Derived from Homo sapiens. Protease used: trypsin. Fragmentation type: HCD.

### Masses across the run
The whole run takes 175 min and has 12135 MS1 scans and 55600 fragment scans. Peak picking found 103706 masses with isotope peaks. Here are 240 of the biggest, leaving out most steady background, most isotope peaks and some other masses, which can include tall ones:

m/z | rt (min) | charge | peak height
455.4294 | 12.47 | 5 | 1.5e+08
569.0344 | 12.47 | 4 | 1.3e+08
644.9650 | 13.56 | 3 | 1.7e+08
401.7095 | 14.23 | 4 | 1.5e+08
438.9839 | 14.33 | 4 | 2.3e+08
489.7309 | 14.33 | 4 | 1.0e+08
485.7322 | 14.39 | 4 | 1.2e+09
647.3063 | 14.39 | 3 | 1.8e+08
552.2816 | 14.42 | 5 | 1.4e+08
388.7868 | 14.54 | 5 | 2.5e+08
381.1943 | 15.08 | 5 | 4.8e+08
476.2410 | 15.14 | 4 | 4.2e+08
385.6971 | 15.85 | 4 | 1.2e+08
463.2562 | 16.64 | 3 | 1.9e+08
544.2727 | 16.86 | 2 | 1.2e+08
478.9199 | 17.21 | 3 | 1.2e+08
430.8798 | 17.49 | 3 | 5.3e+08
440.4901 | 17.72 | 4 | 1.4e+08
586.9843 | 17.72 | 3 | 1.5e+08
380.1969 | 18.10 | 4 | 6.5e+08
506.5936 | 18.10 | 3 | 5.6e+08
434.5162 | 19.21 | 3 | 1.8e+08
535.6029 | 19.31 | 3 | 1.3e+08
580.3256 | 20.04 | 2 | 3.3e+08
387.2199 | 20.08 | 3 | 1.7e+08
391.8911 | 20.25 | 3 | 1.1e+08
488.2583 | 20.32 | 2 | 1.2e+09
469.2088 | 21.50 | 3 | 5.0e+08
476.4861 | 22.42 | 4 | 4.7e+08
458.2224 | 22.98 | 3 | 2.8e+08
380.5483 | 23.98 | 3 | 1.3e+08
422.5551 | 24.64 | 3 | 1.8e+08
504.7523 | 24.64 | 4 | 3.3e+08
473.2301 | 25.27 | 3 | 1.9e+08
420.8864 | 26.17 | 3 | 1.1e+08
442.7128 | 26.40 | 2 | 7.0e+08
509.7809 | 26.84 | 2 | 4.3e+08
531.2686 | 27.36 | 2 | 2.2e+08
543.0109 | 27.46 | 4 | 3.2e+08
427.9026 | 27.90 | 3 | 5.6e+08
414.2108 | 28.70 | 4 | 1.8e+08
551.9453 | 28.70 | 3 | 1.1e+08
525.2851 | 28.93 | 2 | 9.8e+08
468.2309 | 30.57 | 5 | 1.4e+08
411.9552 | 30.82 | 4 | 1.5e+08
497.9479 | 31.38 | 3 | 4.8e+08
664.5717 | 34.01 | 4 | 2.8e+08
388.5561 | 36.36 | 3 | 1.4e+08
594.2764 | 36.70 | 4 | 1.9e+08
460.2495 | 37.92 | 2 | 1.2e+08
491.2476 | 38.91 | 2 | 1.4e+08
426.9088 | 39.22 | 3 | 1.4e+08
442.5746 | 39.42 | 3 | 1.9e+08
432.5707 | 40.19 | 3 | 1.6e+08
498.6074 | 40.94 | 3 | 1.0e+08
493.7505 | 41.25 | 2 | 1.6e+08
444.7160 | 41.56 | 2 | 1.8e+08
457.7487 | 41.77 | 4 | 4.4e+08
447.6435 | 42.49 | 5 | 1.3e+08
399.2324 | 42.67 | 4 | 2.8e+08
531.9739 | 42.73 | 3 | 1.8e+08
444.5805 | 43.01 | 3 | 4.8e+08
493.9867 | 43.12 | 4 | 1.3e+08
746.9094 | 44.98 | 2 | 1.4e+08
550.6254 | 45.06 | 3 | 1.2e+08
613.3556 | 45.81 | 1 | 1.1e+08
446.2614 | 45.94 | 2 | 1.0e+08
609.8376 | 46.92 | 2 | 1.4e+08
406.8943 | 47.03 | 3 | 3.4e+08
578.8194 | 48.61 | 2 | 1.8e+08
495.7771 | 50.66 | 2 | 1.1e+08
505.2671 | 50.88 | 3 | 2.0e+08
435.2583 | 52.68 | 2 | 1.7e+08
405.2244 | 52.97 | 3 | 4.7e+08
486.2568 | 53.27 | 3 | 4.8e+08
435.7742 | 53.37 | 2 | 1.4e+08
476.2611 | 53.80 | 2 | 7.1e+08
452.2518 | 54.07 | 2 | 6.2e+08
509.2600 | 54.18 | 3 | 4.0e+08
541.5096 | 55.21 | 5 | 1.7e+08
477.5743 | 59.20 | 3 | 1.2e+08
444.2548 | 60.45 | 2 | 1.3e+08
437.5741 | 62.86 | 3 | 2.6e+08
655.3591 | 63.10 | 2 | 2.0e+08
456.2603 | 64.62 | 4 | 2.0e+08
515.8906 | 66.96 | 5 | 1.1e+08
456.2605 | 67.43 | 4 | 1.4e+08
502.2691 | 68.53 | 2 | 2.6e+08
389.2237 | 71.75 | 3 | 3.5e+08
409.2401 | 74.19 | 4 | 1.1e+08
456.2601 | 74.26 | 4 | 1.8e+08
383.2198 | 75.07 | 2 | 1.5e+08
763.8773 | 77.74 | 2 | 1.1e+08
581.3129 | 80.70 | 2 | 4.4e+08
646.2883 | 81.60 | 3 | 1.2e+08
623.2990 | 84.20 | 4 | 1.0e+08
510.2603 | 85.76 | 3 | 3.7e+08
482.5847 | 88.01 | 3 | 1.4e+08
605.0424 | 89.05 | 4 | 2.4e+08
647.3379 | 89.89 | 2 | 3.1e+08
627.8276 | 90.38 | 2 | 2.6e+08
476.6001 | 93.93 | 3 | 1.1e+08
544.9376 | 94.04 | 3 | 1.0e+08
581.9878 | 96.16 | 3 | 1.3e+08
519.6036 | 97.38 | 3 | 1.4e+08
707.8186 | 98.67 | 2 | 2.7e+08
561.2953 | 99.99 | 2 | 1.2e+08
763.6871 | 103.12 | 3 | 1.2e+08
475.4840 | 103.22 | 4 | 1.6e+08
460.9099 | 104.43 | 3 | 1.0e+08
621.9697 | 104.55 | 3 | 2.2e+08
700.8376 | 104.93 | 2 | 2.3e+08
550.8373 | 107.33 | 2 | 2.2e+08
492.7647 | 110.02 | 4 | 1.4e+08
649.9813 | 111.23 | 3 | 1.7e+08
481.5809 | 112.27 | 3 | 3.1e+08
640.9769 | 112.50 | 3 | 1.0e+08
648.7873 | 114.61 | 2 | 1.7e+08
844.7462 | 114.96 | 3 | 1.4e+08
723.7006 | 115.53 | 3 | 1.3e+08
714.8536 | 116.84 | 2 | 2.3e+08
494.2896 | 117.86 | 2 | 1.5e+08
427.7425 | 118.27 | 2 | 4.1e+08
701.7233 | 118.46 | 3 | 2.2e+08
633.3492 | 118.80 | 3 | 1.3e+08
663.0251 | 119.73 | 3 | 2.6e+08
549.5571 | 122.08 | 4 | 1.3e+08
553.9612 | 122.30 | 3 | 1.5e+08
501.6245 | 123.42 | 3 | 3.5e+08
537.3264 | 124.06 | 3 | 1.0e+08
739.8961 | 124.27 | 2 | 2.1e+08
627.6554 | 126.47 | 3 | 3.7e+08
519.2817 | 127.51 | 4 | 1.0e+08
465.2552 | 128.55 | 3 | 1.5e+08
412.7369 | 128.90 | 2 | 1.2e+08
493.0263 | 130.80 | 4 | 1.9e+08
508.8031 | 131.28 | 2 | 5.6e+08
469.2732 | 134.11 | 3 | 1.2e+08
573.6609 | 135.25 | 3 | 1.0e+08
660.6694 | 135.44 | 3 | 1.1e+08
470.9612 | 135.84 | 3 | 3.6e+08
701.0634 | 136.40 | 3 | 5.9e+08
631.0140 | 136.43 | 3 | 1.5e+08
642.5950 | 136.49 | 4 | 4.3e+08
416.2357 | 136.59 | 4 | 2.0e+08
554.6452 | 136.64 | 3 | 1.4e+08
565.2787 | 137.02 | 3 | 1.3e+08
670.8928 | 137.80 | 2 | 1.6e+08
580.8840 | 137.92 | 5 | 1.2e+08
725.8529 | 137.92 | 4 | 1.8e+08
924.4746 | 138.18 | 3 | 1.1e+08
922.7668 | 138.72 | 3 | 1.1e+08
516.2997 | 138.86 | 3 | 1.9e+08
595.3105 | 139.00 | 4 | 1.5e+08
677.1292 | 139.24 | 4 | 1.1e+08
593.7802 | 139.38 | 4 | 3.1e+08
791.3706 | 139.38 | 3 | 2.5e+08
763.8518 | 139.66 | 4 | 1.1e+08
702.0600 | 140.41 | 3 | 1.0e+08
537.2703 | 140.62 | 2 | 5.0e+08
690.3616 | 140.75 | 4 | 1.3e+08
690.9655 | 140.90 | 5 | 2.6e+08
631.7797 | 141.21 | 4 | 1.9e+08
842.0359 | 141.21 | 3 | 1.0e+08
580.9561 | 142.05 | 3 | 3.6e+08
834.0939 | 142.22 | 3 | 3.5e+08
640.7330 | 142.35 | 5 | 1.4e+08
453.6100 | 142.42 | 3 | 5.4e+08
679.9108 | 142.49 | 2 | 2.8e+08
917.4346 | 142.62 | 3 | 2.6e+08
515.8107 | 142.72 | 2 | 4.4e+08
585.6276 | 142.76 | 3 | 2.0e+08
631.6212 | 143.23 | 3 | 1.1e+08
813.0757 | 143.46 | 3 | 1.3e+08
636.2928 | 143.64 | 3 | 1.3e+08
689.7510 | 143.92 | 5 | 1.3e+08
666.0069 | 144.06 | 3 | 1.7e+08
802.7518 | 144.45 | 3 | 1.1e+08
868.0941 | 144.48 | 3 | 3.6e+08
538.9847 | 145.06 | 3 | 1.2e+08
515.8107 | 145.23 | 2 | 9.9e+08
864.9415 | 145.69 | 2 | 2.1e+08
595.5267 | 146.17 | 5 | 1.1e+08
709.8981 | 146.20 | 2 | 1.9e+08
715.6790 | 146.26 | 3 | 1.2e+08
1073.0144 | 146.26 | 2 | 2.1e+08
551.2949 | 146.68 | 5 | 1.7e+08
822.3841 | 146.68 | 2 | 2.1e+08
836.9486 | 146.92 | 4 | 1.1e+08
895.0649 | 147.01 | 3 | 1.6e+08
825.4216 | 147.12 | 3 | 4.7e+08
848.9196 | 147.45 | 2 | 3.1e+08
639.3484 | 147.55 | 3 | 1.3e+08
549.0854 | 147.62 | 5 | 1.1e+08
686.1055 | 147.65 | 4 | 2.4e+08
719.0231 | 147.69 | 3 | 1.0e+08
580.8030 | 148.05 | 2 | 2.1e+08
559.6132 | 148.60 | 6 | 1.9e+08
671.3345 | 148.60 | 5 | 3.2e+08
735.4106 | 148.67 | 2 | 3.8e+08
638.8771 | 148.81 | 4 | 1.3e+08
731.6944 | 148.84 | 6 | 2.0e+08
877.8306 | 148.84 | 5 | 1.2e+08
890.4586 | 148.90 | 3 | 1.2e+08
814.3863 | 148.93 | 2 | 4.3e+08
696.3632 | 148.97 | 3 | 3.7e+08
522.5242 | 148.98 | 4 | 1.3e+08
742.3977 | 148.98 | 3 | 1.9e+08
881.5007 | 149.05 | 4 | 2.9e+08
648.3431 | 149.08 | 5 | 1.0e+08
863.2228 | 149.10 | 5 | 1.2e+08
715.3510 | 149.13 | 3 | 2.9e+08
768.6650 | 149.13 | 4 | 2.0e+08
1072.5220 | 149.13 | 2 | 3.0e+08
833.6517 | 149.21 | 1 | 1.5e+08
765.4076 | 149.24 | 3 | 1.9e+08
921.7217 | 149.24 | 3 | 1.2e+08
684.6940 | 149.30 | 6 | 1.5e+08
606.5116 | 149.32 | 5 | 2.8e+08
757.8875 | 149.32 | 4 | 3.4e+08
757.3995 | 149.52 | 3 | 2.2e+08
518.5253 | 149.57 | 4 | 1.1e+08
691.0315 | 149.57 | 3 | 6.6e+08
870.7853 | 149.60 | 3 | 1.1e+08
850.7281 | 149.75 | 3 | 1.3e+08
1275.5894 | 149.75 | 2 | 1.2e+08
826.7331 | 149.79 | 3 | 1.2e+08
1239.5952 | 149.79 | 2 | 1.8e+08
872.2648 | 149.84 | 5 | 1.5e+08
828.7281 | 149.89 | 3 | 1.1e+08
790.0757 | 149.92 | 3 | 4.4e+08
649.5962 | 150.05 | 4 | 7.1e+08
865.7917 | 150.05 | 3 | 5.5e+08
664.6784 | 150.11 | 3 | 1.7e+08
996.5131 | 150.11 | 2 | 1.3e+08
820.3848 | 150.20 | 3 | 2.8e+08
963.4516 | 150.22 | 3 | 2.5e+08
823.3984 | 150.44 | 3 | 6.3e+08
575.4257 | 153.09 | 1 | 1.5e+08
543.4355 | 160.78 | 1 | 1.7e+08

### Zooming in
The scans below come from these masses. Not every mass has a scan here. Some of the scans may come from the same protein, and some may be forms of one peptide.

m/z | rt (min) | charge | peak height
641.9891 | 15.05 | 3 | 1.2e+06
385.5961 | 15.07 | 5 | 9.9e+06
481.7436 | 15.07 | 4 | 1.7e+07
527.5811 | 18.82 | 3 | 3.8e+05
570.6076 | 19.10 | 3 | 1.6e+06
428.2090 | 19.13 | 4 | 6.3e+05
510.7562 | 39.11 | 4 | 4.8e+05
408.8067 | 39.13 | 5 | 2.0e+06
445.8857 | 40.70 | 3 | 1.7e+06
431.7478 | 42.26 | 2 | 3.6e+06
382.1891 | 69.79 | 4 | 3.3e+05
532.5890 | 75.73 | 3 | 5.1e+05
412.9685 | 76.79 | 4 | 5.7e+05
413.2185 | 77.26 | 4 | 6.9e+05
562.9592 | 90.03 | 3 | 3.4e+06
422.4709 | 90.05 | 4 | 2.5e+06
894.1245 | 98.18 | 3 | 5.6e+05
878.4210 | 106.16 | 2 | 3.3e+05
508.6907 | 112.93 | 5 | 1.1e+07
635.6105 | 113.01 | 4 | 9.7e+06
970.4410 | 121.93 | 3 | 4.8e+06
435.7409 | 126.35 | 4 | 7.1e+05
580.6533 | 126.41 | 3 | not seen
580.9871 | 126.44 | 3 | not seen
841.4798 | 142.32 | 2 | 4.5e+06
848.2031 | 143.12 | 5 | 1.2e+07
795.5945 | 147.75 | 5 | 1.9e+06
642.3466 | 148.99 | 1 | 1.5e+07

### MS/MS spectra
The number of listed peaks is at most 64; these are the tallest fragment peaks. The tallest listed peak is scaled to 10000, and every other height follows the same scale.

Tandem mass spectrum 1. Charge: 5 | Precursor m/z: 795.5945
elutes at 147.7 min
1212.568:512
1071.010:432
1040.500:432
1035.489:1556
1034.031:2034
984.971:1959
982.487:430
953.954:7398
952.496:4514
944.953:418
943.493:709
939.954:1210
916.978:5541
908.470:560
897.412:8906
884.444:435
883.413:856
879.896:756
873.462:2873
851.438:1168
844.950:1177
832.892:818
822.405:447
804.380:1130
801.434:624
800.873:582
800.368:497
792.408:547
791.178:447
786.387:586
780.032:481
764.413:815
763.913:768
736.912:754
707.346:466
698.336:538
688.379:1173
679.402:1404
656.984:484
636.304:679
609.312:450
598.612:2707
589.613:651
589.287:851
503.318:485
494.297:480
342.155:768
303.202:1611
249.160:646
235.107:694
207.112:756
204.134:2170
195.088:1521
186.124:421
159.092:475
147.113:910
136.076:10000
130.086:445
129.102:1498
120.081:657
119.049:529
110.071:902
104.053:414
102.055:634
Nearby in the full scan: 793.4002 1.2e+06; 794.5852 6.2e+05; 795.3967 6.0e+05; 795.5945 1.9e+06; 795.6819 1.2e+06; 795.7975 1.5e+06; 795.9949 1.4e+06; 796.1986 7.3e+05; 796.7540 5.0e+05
Putative IDs:
- GHFGPIHC(cam)VRFSPDGELYASGSEDGTLRLWQTVVGK as its M+1 isotope: 99%
Fragment ions:
- E immonium, 102.055
- H immonium, 110.071
- F immonium, 120.081
- y1-H2O, 129.102
- y1-NH3, 130.086
- Y immonium, 136.076
- y1, 147.113
- W immonium, 159.092
- y2-H2O, 186.124
- b2, 195.088
- y2, 204.134
- int. FS-CO, 207.112
- int. FS, 235.107
- y3, 303.202
- b3, 342.155
- y5, 503.318
- b16³⁺, 598.612
- b6, 609.312
- b17³⁺, 636.304
- y12²⁺, 679.402
- b12²⁺, 698.336
- y13²⁺, 736.912
- y14²⁺, 801.434
- b14²⁺, 804.380
- b15²⁺, 832.892
- y15²⁺, 844.950
- y16²⁺, 873.462
- b16²⁺, 897.412
- y17-NH3²⁺, 908.470
- y17²⁺, 916.978
- y18-H2O²⁺, 943.493
- b17-H2O²⁺, 944.953
- y18²⁺, 952.496
- b17²⁺, 953.954
- y19²⁺, 1034.031
- b18²⁺, 1035.489
- b19²⁺, 1071.010

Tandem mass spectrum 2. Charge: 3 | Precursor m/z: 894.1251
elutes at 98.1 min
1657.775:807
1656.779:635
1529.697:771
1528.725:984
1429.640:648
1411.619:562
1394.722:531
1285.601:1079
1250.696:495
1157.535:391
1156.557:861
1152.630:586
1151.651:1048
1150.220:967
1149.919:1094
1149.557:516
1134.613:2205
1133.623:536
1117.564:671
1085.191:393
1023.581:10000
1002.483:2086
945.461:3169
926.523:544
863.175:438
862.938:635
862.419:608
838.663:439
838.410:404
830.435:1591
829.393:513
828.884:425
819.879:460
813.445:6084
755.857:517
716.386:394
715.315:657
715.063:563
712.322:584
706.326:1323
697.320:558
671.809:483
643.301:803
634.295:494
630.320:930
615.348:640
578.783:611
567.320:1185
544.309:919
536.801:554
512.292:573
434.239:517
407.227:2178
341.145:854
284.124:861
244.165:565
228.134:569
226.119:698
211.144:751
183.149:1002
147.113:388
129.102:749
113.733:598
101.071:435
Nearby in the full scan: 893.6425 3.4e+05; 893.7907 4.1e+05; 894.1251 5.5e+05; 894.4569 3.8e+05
Putative IDs:
- VARSTDSLDGPGEGSVQPLPTAGGPSVK as its M+1 isotope: 99%
Fragment ions:
- Q immonium, 101.071
- y1-H2O, 129.102
- y1, 147.113
- int. PL-CO, 183.149
- int. PL, 211.144
- int. QP, 226.119
- int. VQ, 228.134
- int. PGE, 284.124
- int. GPGE, 341.145
- y9²⁺, 407.227
- y11²⁺, 512.292
- y6, 544.309
- y12-H2O²⁺, 567.320
- b12²⁺, 578.783
- y7, 615.348
- b6, 630.320
- b13-H2O²⁺, 634.295
- b13²⁺, 643.301
- b14²⁺, 671.809
- b15-H2O²⁺, 706.326
- y8, 716.386
- b16-H2O²⁺, 755.857
- y9, 813.445
- b17-H2O²⁺, 819.879
- b17²⁺, 828.884
- b8, 830.435
- y10, 926.523
- b9, 945.461
- b10, 1002.483
- y11, 1023.581
- y12-H2O, 1133.623
- y12-NH3, 1134.613
- y12, 1151.651
- b12, 1156.557
- y13, 1250.696
- b13, 1285.601
- b15, 1429.640
- b16, 1528.725
- b17, 1656.779
- b17 isotope, 1657.775

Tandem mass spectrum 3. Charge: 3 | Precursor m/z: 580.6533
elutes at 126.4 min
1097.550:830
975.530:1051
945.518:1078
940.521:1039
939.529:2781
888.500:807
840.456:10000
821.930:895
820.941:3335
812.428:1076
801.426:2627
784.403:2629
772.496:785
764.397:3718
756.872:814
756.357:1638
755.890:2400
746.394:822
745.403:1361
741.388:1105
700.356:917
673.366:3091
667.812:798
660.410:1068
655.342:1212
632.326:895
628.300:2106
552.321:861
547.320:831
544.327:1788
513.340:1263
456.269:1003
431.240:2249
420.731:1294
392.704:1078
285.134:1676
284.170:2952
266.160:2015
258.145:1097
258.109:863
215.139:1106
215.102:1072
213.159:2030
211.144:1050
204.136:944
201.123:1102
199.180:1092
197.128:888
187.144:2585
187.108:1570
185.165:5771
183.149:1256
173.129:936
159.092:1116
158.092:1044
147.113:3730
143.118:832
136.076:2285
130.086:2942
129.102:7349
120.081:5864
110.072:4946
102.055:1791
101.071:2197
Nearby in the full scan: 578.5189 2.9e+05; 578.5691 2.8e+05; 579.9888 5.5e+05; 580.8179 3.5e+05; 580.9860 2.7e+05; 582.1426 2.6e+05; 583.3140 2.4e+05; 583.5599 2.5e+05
Putative IDs:
- VLQRLDDVQEIFHK: 99%
Fragment ions:
- Q immonium, 101.071
- E immonium, 102.055
- H immonium, 110.072
- F immonium, 120.081
- y1-H2O, 129.102
- y1-NH3, 130.086
- y1, 147.113
- a2, 185.165
- int. DV-CO, 187.108
- b2, 213.159
- int. DV, 215.102
- int. QE, 258.109
- y2-H2O, 266.160
- y2, 284.170
- int. FH, 285.134
- y6-NH3²⁺, 392.704
- b7²⁺, 420.731
- y3, 431.240
- y4, 544.327
- y5, 673.366
- y12-NH3²⁺, 755.890
- y12²⁺, 764.397
- y6-NH3, 784.403
- y6, 801.426
- y13-NH3²⁺, 812.428
- y13²⁺, 820.941
- b7, 840.456
- b8, 939.529

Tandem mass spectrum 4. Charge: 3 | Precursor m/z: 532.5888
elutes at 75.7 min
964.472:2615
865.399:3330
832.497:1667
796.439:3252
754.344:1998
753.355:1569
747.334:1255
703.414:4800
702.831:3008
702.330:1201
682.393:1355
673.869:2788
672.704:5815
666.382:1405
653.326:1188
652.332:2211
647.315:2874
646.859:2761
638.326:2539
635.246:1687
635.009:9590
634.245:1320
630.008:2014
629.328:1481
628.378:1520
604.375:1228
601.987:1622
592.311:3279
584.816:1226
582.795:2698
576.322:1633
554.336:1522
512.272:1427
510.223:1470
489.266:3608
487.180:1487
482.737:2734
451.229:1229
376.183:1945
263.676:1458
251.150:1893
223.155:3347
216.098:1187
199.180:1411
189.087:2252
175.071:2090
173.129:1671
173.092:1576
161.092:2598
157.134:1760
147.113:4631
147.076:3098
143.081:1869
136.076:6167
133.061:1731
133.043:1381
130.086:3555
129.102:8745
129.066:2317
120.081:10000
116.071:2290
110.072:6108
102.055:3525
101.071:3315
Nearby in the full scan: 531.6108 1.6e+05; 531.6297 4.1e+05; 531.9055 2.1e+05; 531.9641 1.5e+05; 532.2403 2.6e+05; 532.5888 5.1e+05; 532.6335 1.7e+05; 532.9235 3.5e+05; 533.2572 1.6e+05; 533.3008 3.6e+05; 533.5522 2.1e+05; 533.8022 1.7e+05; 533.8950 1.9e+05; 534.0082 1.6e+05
Putative IDs:
- SSQESIVC(cam)ELRC(cam)K: 99%
Fragment ions:
- Q immonium, 101.071
- E immonium, 102.055
- y1-H2O, 129.102
- y1-NH3, 130.086
- C(cam) immonium, 133.043
- a2, 147.076
- y1, 147.113
- b2, 175.071
- y7²⁺, 482.737
- y4, 576.322
- y9²⁺, 582.795
- y10²⁺, 647.315
- y11-NH3²⁺, 702.831
- y6, 865.399
- y7, 964.472
Apparently also in the isolation window: VLRNAAGNFYINDK, 3+, precursor 532.28. Ions: y3 376.183, y4 489.266, b5 554.336, y5 652.332, b7 682.393, b8 796.439

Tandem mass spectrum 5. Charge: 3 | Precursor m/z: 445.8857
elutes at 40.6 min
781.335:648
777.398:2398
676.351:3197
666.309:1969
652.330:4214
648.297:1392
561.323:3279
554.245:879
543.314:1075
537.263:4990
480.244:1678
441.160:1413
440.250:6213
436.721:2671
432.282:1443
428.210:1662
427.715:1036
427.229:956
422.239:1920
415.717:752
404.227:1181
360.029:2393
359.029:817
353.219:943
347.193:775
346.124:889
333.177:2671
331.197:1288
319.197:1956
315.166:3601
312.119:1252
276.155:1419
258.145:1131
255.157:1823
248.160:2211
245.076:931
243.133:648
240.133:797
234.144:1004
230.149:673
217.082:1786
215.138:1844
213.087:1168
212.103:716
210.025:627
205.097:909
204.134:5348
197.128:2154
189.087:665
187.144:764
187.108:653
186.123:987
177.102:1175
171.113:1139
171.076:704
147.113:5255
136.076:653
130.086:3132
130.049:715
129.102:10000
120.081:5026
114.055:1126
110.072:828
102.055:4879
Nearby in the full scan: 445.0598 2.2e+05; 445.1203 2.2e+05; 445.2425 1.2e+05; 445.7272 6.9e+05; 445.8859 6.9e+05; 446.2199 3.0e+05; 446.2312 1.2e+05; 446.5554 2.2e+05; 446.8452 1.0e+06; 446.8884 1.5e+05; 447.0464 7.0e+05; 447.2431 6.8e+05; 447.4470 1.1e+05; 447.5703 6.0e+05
Putative IDs:
- ELKSPDEGFEGK: 99%
Fragment ions:
- a1, 102.055
- F immonium, 120.081
- y1-H2O, 129.102
- y1-NH3, 130.086
- y1, 147.113
- int. GF-CO, 177.102
- y2-H2O, 186.123
- y2-NH3, 187.108
- y2, 204.134
- int. GF, 205.097
- int. PD, 213.087
- a2, 215.138
- int. DE-CO, 217.082
- b2, 243.133
- int. DE, 245.076
- y3-H2O, 315.166
- y3, 333.177
- b3-H2O, 353.219
- int. KSPD, 428.210
- b4-H2O, 440.250
- y4, 480.244
- y5, 537.263
- y6-H2O, 648.297
- b6-H2O, 652.330
- y6, 666.309
- y7, 781.335

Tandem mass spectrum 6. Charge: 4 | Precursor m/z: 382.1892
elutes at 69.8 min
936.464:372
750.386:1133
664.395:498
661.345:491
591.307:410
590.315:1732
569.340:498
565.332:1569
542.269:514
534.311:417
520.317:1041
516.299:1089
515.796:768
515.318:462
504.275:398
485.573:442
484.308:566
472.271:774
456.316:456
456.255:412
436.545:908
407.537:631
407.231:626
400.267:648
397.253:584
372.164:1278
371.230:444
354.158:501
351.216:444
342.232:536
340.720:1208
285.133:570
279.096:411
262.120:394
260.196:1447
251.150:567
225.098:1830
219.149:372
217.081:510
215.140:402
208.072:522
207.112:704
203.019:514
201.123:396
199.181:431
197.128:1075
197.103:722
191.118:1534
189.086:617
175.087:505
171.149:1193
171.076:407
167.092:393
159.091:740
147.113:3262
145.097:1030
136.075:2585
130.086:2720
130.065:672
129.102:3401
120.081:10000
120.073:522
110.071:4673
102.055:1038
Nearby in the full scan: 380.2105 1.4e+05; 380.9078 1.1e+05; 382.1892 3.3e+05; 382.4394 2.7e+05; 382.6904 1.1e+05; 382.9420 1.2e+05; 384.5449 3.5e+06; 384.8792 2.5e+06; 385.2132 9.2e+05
Putative IDs:
- AFSHFWSEHHLK: 99%
Fragment ions:
- E immonium, 102.055
- H immonium, 110.071
- F immonium, 120.081
- y1-H2O, 129.102
- y1-NH3, 130.086
- y1, 147.113
- W immonium, 159.091
- int. SE-CO, 189.086
- a2, 191.118
- int. SH-CO, 197.103
- int. SE, 217.081
- int. SH, 225.098
- int. HL, 251.150
- y2, 260.196
- int. HF, 285.133
- int. FSH, 372.164
- y3, 397.253
- y9³⁺, 407.537
- y10³⁺, 436.545
- y11³⁺, 485.573
- y4-H2O, 516.299
- y4, 534.311
- y8²⁺, 542.269
- y6, 750.386
- y7, 936.464

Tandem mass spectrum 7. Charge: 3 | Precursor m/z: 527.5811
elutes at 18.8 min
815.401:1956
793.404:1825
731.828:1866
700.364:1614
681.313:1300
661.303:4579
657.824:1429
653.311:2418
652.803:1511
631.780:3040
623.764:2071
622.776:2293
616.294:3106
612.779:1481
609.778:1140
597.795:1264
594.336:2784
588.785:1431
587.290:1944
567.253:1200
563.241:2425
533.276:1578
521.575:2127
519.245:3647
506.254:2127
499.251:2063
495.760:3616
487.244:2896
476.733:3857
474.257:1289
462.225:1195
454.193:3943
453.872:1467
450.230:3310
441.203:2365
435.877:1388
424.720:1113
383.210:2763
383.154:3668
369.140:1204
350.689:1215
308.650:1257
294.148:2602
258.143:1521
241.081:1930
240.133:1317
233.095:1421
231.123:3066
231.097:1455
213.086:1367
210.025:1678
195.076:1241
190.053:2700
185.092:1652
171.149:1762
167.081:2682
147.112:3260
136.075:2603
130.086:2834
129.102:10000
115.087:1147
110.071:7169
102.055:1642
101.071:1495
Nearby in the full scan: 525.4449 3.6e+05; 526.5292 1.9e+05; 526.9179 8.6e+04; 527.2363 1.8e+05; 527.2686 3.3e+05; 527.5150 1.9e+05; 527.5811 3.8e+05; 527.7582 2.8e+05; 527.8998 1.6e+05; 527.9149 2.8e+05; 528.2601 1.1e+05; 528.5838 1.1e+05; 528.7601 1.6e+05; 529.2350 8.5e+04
Putative IDs:
- EEQELHDIHSTRS: 99%
Fragment ions:
- Q immonium, 101.071
- a1, 102.055
- H immonium, 110.071
- a2, 231.097
- b2-H2O, 241.081
- y5²⁺, 294.148
- y6²⁺, 350.689
- b3-H2O, 369.140
- y4, 450.230
- y8²⁺, 476.733
- parent-H2O³⁺, 521.575
- y9²⁺, 533.276
- y5, 587.290
- y10-H2O²⁺, 588.785
- y10²⁺, 597.795
- b10²⁺, 609.778
- y11-NH3²⁺, 653.311
- y6, 700.364
- y7, 815.401

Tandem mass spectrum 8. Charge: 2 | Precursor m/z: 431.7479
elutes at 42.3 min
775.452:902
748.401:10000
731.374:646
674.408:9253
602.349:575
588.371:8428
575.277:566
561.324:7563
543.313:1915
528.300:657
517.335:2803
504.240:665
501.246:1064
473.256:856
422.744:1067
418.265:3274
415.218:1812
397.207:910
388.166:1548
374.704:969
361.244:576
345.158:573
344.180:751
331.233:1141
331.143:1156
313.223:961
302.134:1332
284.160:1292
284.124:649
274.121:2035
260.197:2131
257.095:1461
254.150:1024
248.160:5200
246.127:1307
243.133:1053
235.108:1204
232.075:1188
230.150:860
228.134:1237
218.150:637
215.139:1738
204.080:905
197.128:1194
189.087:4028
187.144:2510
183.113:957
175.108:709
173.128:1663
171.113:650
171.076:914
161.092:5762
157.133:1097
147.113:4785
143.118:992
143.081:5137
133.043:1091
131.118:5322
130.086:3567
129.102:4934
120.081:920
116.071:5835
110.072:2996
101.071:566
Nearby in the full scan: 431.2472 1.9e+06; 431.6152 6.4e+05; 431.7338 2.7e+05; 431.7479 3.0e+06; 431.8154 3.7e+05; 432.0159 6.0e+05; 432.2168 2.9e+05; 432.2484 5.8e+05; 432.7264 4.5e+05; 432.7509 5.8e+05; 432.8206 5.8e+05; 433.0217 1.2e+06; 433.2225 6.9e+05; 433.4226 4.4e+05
Putative IDs:
- STIETALK: 98%
Fragment ions:
- y1-H2O, 129.102
- y1-NH3, 130.086
- y1, 147.113
- a2, 161.092
- b2-H2O, 171.076
- b2, 189.087
- y2, 260.197
- int. ETA-H2O, 284.124
- b3-H2O, 284.160
- int. ETA, 302.134
- y3-H2O, 313.223
- y3, 331.233
- int. TIE, 344.180
- int. IETA, 415.218
- parent-H2O²⁺, 422.744
- y5-H2O, 543.313
- y5, 561.324
- y6, 674.408
- y7, 775.452
Apparently also in the isolation window: IC(cam)AVGITK, 2+, precursor 431.25. Ions: y2 248.160, b2 274.121, b3 345.158, y3 361.244, y4 418.265, b5 501.246, y5 517.335, y6 588.371, y7 748.401

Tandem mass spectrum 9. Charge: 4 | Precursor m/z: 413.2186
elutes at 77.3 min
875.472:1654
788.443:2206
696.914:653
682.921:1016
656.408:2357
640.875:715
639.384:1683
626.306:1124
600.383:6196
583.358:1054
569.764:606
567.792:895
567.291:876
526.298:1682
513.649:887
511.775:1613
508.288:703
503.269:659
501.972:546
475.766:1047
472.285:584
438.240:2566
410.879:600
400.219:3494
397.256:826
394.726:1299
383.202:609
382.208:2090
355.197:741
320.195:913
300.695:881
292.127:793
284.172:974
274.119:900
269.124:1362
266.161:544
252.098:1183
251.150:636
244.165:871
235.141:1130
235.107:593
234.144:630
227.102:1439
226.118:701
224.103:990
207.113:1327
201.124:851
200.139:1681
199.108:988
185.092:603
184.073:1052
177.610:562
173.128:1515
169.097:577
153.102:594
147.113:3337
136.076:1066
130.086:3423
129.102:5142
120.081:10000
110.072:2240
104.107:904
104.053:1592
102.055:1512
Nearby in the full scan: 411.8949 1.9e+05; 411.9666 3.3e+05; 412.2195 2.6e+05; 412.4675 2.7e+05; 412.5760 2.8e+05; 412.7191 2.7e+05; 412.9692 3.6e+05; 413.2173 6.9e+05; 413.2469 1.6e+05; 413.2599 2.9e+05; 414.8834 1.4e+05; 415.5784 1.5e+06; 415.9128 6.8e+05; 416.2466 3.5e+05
Putative IDs:
- KSPSPEFSGMPRISK as its M+2 isotope: 99%
Fragment ions:
- E immonium, 102.055
- M immonium, 104.053
- F immonium, 120.081
- y1-H2O, 129.102
- y1-NH3, 130.086
- y1, 147.113
- int. IS-CO, 173.128
- int. SP, 185.092
- b2-NH3, 199.108
- int. IS, 201.124
- int. FS-CO, 207.113
- int. PE, 227.102
- y2, 234.144
- int. FS, 235.107
- int. FSG-H2O, 274.119
- int. FSG, 292.127
- y5²⁺, 300.695
- b4-H2O, 382.208
- y7²⁺, 394.726
- b4, 400.219
- y8²⁺, 438.240
- y9²⁺, 511.775
- y10-H2O²⁺, 567.291
- y10-H2O²⁺ isotope, 567.792
- y5-NH3, 583.358
- y5, 600.383
- y7, 788.443
- y8, 875.472

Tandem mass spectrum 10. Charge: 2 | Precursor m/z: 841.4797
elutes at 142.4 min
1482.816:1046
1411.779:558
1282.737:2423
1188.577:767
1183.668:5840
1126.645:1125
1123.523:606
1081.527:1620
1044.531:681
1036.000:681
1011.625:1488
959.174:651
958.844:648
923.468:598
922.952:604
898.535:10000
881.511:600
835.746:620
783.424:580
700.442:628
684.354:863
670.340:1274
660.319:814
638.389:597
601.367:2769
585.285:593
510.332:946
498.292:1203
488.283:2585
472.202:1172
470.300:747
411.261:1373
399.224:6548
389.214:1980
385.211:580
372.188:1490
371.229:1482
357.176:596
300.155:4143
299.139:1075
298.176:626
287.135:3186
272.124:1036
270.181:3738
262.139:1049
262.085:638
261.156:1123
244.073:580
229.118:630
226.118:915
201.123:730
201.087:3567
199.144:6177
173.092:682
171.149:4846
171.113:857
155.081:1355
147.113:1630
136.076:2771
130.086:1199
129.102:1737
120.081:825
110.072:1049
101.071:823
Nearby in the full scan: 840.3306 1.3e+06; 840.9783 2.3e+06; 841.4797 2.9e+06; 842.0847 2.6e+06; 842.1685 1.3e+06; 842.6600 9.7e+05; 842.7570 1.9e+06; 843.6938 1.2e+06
Putative IDs:
- VVAEVGDIPTVLVQNK as its M+1 isotope: 90%
Fragment ions:
- Q immonium, 101.071
- y1-H2O, 129.102
- y1-NH3, 130.086
- y1, 147.113
- int. VA, 171.113
- a2, 171.149
- int. AE-CO, 173.092
- b2, 199.144
- int. AE, 201.087
- int. TV, 201.123
- int. EV, 229.118
- y2, 261.156
- b3, 270.181
- int. VGD, 272.124
- int. PTV, 298.176
- int. VAE, 300.155
- int. AEVG, 357.176
- a4, 371.229
- y3-NH3, 372.188
- int. VGDI, 385.211
- y3, 389.214
- b4, 399.224
- int. IPTV, 411.261
- a5, 470.300
- y4, 488.283
- b5, 498.292
- int. PTVLV, 510.332
- y5, 601.367
- int. PTVLVQ, 638.389
- b7, 670.340
- b8, 783.424
- y8-NH3, 881.511
- y8, 898.535
- y9, 1011.625
- y10, 1126.645
- y11, 1183.668
- y12, 1282.737
- y13, 1411.779
- y14, 1482.816

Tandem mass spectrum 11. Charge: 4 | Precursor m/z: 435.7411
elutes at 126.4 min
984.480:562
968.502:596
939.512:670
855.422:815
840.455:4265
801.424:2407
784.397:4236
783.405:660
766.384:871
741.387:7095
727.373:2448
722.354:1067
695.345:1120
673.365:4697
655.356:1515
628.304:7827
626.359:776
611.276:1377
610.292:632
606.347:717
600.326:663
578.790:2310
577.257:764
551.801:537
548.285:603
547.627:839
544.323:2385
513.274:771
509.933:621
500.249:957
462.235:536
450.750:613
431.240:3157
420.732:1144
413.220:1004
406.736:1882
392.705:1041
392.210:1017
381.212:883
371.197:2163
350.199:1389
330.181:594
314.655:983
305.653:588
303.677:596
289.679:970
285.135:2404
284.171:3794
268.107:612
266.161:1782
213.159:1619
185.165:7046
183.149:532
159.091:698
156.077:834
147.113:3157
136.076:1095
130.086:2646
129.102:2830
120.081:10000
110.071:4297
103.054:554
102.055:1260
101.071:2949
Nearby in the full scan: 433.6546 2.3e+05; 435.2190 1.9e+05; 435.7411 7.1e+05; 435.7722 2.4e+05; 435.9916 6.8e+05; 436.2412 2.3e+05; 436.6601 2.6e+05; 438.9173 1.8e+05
Same neutral mass as scan 3, at another charge and at about the same time. The peaks in common include scan 3's b7, b7²⁺, y1, y2, y3, y4, y5 and y6.
Putative IDs:
- VLQRLDDVQEIFHK: 99%
Fragment ions:
- Q immonium, 101.071
- E immonium, 102.055
- H immonium, 110.071
- F immonium, 120.081
- y1-H2O, 129.102
- y1-NH3, 130.086
- y1, 147.113
- a2, 185.165
- b2, 213.159
- y2-H2O, 266.161
- y2, 284.171
- int. FH, 285.135
- y6-H2O²⁺, 392.210
- y6-NH3²⁺, 392.705
- b7²⁺, 420.732
- y3, 431.240
- y7²⁺, 450.750
- y12³⁺, 509.933
- int. QRLD, 513.274
- y4, 544.323
- y13³⁺, 547.627
- b11²⁺, 655.356
- y5, 673.365
- y6-H2O, 783.405
- y6-NH3, 784.397
- y6, 801.424
- b7, 840.455

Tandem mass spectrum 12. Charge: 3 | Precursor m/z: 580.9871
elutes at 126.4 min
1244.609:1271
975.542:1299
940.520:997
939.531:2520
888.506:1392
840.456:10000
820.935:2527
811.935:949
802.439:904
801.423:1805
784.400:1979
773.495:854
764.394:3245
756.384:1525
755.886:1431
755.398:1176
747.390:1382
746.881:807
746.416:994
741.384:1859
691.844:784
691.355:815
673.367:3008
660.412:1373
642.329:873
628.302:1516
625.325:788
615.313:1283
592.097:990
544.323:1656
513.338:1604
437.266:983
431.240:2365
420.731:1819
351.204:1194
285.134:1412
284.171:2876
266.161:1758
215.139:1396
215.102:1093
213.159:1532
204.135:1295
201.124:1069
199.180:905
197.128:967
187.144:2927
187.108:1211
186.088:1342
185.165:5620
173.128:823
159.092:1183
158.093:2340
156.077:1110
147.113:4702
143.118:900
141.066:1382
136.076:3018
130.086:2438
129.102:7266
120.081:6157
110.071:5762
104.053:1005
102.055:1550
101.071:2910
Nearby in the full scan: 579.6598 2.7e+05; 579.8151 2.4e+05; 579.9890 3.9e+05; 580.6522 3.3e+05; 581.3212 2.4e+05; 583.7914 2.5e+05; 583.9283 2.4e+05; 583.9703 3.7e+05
Putative IDs:
- VLQRLDDVQEIFHK as its M+1 isotope: 99%
Fragment ions:
- Q immonium, 101.071
- E immonium, 102.055
- H immonium, 110.071
- F immonium, 120.081
- y1-H2O, 129.102
- y1-NH3, 130.086
- y1, 147.113
- a2, 185.165
- int. DV-CO, 187.108
- b2, 213.159
- int. DV, 215.102
- y2-H2O, 266.161
- y2, 284.171
- int. FH, 285.134
- b7²⁺, 420.731
- y3, 431.240
- y4, 544.323
- y5, 673.367
- y12-H2O²⁺, 755.398
- y12-NH3²⁺, 755.886
- y12-NH3²⁺ isotope, 756.384
- y12²⁺, 764.394
- y6-NH3, 784.400
- y6, 801.423
- y13-H2O²⁺, 811.935
- y13²⁺, 820.935
- b7, 840.456
- b8, 939.531

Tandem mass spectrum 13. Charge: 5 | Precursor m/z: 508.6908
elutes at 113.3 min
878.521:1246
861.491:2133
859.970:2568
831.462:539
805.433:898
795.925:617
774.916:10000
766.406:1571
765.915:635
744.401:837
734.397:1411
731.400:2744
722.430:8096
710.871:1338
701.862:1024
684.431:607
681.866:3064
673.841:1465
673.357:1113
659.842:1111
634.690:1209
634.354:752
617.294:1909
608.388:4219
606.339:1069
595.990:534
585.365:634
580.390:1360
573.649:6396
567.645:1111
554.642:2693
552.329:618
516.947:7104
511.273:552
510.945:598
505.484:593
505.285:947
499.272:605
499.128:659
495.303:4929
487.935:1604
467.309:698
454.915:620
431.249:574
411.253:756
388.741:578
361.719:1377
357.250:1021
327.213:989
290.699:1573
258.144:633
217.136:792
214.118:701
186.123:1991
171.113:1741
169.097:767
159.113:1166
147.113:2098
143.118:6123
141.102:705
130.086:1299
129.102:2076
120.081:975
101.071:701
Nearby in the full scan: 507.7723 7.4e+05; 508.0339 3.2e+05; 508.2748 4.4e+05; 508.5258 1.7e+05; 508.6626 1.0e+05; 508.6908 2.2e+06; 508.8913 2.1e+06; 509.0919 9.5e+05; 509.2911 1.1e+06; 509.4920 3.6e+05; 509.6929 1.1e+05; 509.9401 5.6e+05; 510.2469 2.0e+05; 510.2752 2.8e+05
Putative IDs:
- GIRPAINVGLSVSRVGSAAQTRAMK: 99%
Fragment ions:
- Q immonium, 101.071
- y1-H2O, 129.102
- y1-NH3, 130.086
- int. PA-CO, 141.102
- a2, 143.118
- y1, 147.113
- int. PA, 169.097
- b2, 171.113
- int. NV-CO, 186.123
- int. NV, 214.118
- int. GLS, 258.144
- b3, 327.213
- b7²⁺, 361.719
- b8²⁺, 411.253
- b9-NH3²⁺, 431.249
- y13³⁺, 454.915
- a5, 467.309
- y14³⁺, 487.935
- b5, 495.303
- y15³⁺, 516.947
- y16³⁺, 554.642
- y17³⁺, 573.649
- a6, 580.390
- y5, 606.339
- b6, 608.388
- y13-NH3²⁺, 673.357
- y13²⁺, 681.866
- b7, 722.430
- y14²⁺, 731.400
- y6, 734.397
- y15-H2O²⁺, 765.915
- y15-NH3²⁺, 766.406
- y15²⁺, 774.916
- y7, 805.433
- y16²⁺, 831.462
- y17²⁺, 859.970
- b9-NH3, 861.491
- b9, 878.521

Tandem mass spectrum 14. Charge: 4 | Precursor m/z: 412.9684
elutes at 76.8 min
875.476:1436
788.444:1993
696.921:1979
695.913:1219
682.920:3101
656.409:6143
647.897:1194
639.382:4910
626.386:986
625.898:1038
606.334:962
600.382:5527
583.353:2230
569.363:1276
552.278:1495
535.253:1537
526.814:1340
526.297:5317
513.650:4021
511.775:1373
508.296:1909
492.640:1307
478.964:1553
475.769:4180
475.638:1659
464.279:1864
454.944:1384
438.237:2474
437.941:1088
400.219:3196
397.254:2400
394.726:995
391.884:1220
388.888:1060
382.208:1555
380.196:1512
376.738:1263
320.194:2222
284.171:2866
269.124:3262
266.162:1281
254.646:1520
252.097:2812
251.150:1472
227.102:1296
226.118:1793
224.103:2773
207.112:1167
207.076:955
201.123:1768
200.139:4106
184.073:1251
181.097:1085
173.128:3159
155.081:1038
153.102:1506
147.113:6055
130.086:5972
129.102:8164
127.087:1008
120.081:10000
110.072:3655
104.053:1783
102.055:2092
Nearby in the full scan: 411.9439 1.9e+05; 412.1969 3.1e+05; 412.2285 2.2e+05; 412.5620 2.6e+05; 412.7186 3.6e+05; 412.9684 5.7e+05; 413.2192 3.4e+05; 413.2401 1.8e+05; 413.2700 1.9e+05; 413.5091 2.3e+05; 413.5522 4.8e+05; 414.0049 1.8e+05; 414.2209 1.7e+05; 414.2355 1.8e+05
Putative IDs:
- KSPSPEFSGMPRISK as its M+1 isotope: 90%
Fragment ions:
- E immonium, 102.055
- M immonium, 104.053
- F immonium, 120.081
- y1-H2O, 129.102
- y1-NH3, 130.086
- y1, 147.113
- b4-H2O, 382.208
- y7²⁺, 394.726
- b4, 400.219
- y8²⁺, 438.237
- y9²⁺, 511.775
- y5-NH3, 583.353
- y5, 600.382
- y7, 788.444
- y8, 875.476

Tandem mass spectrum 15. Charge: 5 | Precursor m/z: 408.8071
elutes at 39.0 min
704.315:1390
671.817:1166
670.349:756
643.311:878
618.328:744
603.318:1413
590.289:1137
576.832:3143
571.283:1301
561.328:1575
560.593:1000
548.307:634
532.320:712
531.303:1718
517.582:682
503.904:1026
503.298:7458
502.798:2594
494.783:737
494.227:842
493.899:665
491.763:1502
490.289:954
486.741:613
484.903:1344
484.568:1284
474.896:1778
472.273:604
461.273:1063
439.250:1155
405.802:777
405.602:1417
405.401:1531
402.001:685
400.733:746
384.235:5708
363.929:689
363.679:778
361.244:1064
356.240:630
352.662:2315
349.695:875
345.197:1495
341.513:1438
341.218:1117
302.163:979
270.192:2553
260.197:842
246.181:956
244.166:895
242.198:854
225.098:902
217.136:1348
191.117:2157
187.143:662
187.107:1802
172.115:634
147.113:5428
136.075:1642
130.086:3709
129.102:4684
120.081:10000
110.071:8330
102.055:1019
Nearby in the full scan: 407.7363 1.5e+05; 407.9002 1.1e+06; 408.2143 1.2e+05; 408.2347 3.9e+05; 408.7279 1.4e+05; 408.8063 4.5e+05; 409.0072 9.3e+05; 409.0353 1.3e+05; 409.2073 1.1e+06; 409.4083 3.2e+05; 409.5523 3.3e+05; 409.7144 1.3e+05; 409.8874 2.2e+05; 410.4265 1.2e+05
Putative IDs:
- RLNFSHGTHEYHAETIK: 99%
Fragment ions:
- E immonium, 102.055
- H immonium, 110.071
- F immonium, 120.081
- y1-H2O, 129.102
- y1-NH3, 130.086
- Y immonium, 136.075
- y1, 147.113
- int. SH, 225.098
- a2, 242.198
- y2, 260.197
- b2, 270.192
- y6²⁺, 349.695
- a3, 356.240
- y3, 361.244
- b3, 384.235
- parent-NH3⁵⁺, 405.401
- parent-NH3⁵⁺ isotope, 405.602
- parent-NH3⁵⁺ 2nd isotope, 405.802
- y4-H2O, 472.273
- y12³⁺, 474.896
- y8-H2O²⁺, 486.741
- y4, 490.289
- b12³⁺, 493.899
- y13³⁺, 503.904
- b13³⁺, 517.582
- b4, 531.303
- b14³⁺, 560.593
- y5, 561.328
- b10²⁺, 590.289
- y11²⁺, 643.311
- b11²⁺, 671.817

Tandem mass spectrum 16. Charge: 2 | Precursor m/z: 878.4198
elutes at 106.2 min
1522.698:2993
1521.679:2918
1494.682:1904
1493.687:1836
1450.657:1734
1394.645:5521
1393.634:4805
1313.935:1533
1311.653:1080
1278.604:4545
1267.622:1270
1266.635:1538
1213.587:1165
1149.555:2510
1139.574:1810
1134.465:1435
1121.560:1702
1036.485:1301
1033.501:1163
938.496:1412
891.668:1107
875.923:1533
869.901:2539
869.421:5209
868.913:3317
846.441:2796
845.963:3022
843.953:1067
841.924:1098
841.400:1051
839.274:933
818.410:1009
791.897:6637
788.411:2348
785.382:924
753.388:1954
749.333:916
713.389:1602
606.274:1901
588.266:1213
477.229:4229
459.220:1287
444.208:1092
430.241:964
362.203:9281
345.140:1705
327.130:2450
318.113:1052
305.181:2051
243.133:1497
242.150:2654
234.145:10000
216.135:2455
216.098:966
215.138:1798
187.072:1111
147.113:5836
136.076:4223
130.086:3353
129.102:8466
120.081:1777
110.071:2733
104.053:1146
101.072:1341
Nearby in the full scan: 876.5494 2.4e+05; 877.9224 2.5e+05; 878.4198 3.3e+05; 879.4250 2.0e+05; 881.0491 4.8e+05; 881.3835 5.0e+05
Putative IDs:
- GDTAVLRC(cam)YLEDGASK as its M+1 isotope: 99%
Fragment ions:
- y1-H2O, 129.102
- y1-NH3, 130.086
- Y immonium, 136.076
- y1, 147.113
- int. LE-CO, 215.138
- int. GAS, 216.098
- y2-H2O, 216.135
- y2, 234.145
- int. LE, 243.133
- y3, 305.181
- b4-H2O, 327.130
- b4, 345.140
- y4, 362.203
- b5, 444.208
- y5-H2O, 459.220
- y5, 477.229
- y6-H2O, 588.266
- y6, 606.274
- b7, 713.389
- y14²⁺, 791.897
- parent-H2O²⁺, 868.913
- parent-NH3²⁺, 869.421
- b9, 1036.485
- b10, 1149.555
- b11, 1278.604
- b12, 1393.634
- b12 isotope, 1394.645
- b13, 1450.657
- b14, 1521.679

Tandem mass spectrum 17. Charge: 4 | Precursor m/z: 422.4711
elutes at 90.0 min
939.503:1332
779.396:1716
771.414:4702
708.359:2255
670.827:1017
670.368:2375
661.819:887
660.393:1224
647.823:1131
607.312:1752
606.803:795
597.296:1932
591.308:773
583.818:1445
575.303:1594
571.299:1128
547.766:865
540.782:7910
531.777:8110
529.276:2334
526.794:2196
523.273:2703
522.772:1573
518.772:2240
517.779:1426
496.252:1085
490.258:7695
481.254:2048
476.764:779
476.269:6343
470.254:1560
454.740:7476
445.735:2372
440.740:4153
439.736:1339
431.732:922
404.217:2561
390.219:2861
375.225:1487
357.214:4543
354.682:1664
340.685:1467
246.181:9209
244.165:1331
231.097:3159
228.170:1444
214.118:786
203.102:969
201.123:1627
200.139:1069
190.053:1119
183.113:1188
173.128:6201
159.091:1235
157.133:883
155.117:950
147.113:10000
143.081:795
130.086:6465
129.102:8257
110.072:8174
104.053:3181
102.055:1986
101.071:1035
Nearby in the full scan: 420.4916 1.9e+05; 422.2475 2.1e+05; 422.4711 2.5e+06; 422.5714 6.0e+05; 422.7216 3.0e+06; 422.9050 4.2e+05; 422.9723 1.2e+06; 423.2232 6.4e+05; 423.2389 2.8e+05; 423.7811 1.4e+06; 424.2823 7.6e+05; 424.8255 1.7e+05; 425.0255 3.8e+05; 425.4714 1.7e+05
Putative IDs:
- TVRLWDHATMTEVK: 99%
Fragment ions:
- E immonium, 102.055
- M immonium, 104.053
- H immonium, 110.072
- y1-H2O, 129.102
- y1-NH3, 130.086
- y1, 147.113
- W immonium, 159.091
- a2, 173.128
- b2-H2O, 183.113
- b2, 201.123
- int. TE-CO, 203.102
- y2-H2O, 228.170
- int. TE, 231.097
- y2, 246.181
- y6²⁺, 354.682
- y3-H2O, 357.214
- y3, 375.225
- b7-H2O²⁺, 445.735
- b7²⁺, 454.740
- y4, 476.269
- b8-H2O²⁺, 481.254
- b8²⁺, 490.258
- y12³⁺, 496.252
- y13³⁺, 529.276
- b9-H2O²⁺, 531.777
- b9²⁺, 540.782
- int. RLWD, 571.299
- b10-H2O²⁺, 597.296
- y5, 607.312
- b11-H2O²⁺, 647.823
- y6, 708.359
- b6, 771.414
- y7, 779.396

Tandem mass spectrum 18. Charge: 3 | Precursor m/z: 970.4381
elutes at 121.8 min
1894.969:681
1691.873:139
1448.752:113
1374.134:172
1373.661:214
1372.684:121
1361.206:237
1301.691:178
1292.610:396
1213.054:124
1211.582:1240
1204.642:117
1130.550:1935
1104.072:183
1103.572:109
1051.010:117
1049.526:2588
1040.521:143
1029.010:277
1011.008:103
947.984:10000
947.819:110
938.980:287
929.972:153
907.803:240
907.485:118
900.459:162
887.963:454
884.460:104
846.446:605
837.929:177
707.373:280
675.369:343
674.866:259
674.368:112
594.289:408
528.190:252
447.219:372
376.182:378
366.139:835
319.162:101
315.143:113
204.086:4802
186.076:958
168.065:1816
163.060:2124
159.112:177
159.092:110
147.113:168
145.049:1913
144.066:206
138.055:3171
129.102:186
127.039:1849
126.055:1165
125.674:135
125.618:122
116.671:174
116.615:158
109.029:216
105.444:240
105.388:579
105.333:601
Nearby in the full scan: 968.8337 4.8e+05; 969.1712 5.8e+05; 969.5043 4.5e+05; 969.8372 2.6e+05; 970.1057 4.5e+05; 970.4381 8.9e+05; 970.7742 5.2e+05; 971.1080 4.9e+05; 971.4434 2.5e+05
Putative IDs:
- GAWLN(HexNAc2Hex5)RSSIIFAGGDK as its M+1 isotope: 90%
Fragment ions:
- y1-H2O, 129.102
- ox HexNAc fragment, 138.055
- ox HexNAc fragment, 144.066
- y1, 147.113
- W immonium, 159.092
- ox HexNAc-2H2O, 168.065
- ox HexNAc-H2O, 186.076
- ox HexNAc, 204.086
- b3, 315.143
- y3, 319.162
- ox HexHexNAc, 366.139
- y4, 376.182
- y5, 447.219
- ox Hex2HexNAc, 528.190
- y6, 594.289
- y7, 707.373
- Y0²⁺, 846.446
- y9, 907.485
- Y1²⁺, 947.984
- Y2²⁺, 1049.526
- Y3²⁺, 1130.550
- Y4²⁺, 1211.582
- Y5²⁺, 1292.610
- Y0, 1691.873
- Y1, 1894.969

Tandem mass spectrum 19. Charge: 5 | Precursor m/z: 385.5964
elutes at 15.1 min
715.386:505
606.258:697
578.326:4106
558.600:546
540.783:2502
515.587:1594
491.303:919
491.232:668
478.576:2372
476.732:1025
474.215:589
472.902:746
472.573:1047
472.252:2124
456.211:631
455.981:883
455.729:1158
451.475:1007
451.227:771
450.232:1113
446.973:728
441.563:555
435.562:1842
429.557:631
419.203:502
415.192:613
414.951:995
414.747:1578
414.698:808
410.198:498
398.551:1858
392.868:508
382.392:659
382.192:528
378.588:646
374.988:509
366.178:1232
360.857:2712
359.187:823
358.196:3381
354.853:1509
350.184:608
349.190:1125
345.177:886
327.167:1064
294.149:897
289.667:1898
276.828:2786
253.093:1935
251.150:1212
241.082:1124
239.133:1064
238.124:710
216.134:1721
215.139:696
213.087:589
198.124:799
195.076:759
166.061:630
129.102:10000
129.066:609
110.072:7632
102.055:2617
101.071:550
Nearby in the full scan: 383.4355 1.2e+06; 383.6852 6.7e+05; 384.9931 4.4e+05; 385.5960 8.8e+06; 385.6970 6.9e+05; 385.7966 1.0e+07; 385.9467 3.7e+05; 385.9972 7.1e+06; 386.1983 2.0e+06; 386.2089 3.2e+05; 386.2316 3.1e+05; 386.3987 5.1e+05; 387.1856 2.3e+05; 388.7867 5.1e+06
Putative IDs:
- SKEEQELHDIHSTRSK: 99%
Fragment ions:
- Q immonium, 101.071
- E immonium, 102.055
- H immonium, 110.072
- y1-H2O, 129.102
- b2-H2O, 198.124
- b2, 216.134
- y6³⁺, 239.133
- int. LH, 251.150
- int. HD, 253.093
- y7³⁺, 276.828
- y5²⁺, 289.667
- b3-H2O, 327.167
- b3, 345.177
- y6-H2O²⁺, 349.190
- y6²⁺, 358.196
- y9³⁺, 360.857
- int. LHD, 366.178
- parent-NH3⁵⁺, 382.192
- parent-NH3⁵⁺ isotope, 382.392
- y10³⁺, 398.551
- y11³⁺, 441.563
- b4-H2O, 456.211
- y8²⁺, 472.252
- b4, 474.215
- b8²⁺, 491.232
- y9²⁺, 540.783
- y5, 578.326
- y6, 715.386

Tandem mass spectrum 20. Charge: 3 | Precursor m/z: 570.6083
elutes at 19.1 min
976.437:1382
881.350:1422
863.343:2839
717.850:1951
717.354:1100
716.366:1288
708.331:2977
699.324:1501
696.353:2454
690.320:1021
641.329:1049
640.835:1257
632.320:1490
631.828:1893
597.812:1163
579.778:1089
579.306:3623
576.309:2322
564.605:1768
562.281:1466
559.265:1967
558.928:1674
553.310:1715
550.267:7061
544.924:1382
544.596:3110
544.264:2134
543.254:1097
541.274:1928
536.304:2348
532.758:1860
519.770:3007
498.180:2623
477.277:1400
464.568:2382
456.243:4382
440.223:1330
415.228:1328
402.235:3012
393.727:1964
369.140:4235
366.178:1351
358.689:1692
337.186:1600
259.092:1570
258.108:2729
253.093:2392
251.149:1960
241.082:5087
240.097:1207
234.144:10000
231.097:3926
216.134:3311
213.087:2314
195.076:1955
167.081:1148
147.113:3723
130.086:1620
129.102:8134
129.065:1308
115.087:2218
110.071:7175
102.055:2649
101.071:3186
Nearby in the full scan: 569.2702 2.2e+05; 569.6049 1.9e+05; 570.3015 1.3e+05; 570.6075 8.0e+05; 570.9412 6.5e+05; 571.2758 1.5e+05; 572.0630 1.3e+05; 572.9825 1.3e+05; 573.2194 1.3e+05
Relative to scan 7, this peptide measures about 129.08 Da heavier. Shifted by that mass, divided by the ion's charge: scan 7's y4 to 579.306 (y5 here), y5 to 716.366 (y6 here), y5²⁺ to 358.689 (y6²⁺ here), y6²⁺ to 415.228 (y7²⁺ here), y8²⁺ to 541.274 (y9²⁺ here).
Putative IDs:
- EEQELHDIHSTR(cit)SK: 90%
Fragment ions:
- Q immonium, 101.071
- a1, 102.055
- H immonium, 110.071
- y1-H2O, 129.102
- y1-NH3, 130.086
- y1, 147.113
- y2-H2O, 216.134
- a2, 231.097
- y2, 234.144
- int. EQ-H2O, 240.097
- b2-H2O, 241.082
- int. LH, 251.149
- int. HD, 253.093
- int. EQ, 258.108
- b2, 259.092
- y6²⁺, 358.689
- int. LHD, 366.178
- b3-H2O, 369.140
- y7²⁺, 415.228
- b4-H2O, 498.180
- y9-NH3²⁺, 532.758
- y9²⁺, 541.274
- y5-NH3, 562.281
- parent-H2O³⁺, 564.605
- y5, 579.306
- y10²⁺, 597.812
- y6, 716.366
- y12-H2O²⁺, 717.354
- y12-NH3²⁺, 717.850
- b7-H2O, 863.343
- b8-H2O, 976.437

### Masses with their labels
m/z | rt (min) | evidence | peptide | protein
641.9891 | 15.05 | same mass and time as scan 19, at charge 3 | SKEEQELHDIHSTRSK | GPM6A
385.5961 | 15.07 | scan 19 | SKEEQELHDIHSTRSK | GPM6A
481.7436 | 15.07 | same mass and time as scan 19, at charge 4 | SKEEQELHDIHSTRSK | GPM6A
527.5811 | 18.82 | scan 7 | EEQELHDIHSTRS | GPM6A
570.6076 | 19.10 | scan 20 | EEQELHDIHSTR(cit)SK | GPM6A
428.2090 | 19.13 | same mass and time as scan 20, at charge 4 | EEQELHDIHSTR(cit)SK | GPM6A
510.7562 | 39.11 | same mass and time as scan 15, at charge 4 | RLNFSHGTHEYHAETIK | PKM
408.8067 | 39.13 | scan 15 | RLNFSHGTHEYHAETIK | PKM
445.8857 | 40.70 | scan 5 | ELKSPDEGFEGK | FOLH1 (or a close relative)
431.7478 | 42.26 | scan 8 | STIETALK | TACO1
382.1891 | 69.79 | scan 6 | AFSHFWSEHHLK | MCF2L2
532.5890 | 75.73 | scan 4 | SSQESIVC(cam)ELRC(cam)K | CDKN2AIP
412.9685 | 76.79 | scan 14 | KSPSPEFSGMPRISK as its M+1 isotope | FOLH1 (or a close relative)
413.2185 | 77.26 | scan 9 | KSPSPEFSGMPRISK as its M+2 isotope | FOLH1 (or a close relative)
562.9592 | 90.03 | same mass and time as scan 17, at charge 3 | TVRLWDHATMTEVK | STRAP
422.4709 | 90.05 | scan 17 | TVRLWDHATMTEVK | STRAP
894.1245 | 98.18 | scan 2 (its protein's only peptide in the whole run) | VARSTDSLDGPGEGSVQPLPTAGGPSVK as its M+1 isotope | ARHGAP33 (rests on one peptide)
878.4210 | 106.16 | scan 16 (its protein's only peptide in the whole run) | GDTAVLRC(cam)YLEDGASK as its M+1 isotope | NEGR1 (rests on one peptide)
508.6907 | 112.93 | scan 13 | GIRPAINVGLSVSRVGSAAQTRAMK | ATP5F1A
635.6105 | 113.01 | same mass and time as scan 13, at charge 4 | GIRPAINVGLSVSRVGSAAQTRAMK | ATP5F1A
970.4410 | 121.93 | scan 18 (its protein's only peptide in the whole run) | GAWLN(HexNAc2Hex5)RSSIIFAGGDK as its M+1 isotope | NEGR1 (rests on one peptide)
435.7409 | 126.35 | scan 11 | VLQRLDDVQEIFHK | MCF2L2
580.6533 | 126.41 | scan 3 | VLQRLDDVQEIFHK | MCF2L2
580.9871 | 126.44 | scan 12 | VLQRLDDVQEIFHK as its M+1 isotope | MCF2L2
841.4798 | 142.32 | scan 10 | VVAEVGDIPTVLVQNK as its M+1 isotope | RAB23
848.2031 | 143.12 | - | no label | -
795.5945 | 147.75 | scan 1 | GHFGPIHC(cam)VRFSPDGELYASGSEDGTLRLWQTVVGK as its M+1 isotope | STRAP
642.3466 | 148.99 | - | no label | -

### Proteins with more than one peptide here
- Scans 1 and 17: 2 peptides of Serine-threonine kinase receptor-associated protein (STRAP, Q9Y3F4). These scans cover residues 165-178 and 263-298 of its 350 residues.
- Scans 3, 6, 11 and 12: 2 peptides of Probable guanine nucleotide exchange factor MCF2L2 (MCF2L2, Q86YR7). These scans cover residues 304-315 and 505-518 of its 1114 residues.
- Scans 5, 9 and 14: 2 peptides of Glutamate carboxypeptidase 2 (FOLH1, Q04609). These scans cover residues 480-491 and 500-514 of its 750 residues. Each could also come from a close relative.
- Scans 7, 19 and 20: 3 peptides of Neuronal membrane glycoprotein M6-a (GPM6A, P51674). These scans cover residues 256-271 of its 278 residues.
- Scans 16 and 18: 2 peptides of Neuronal growth regulator 1 (NEGR1, Q7Z3B1). These scans cover residues 53-84 of its 354 residues.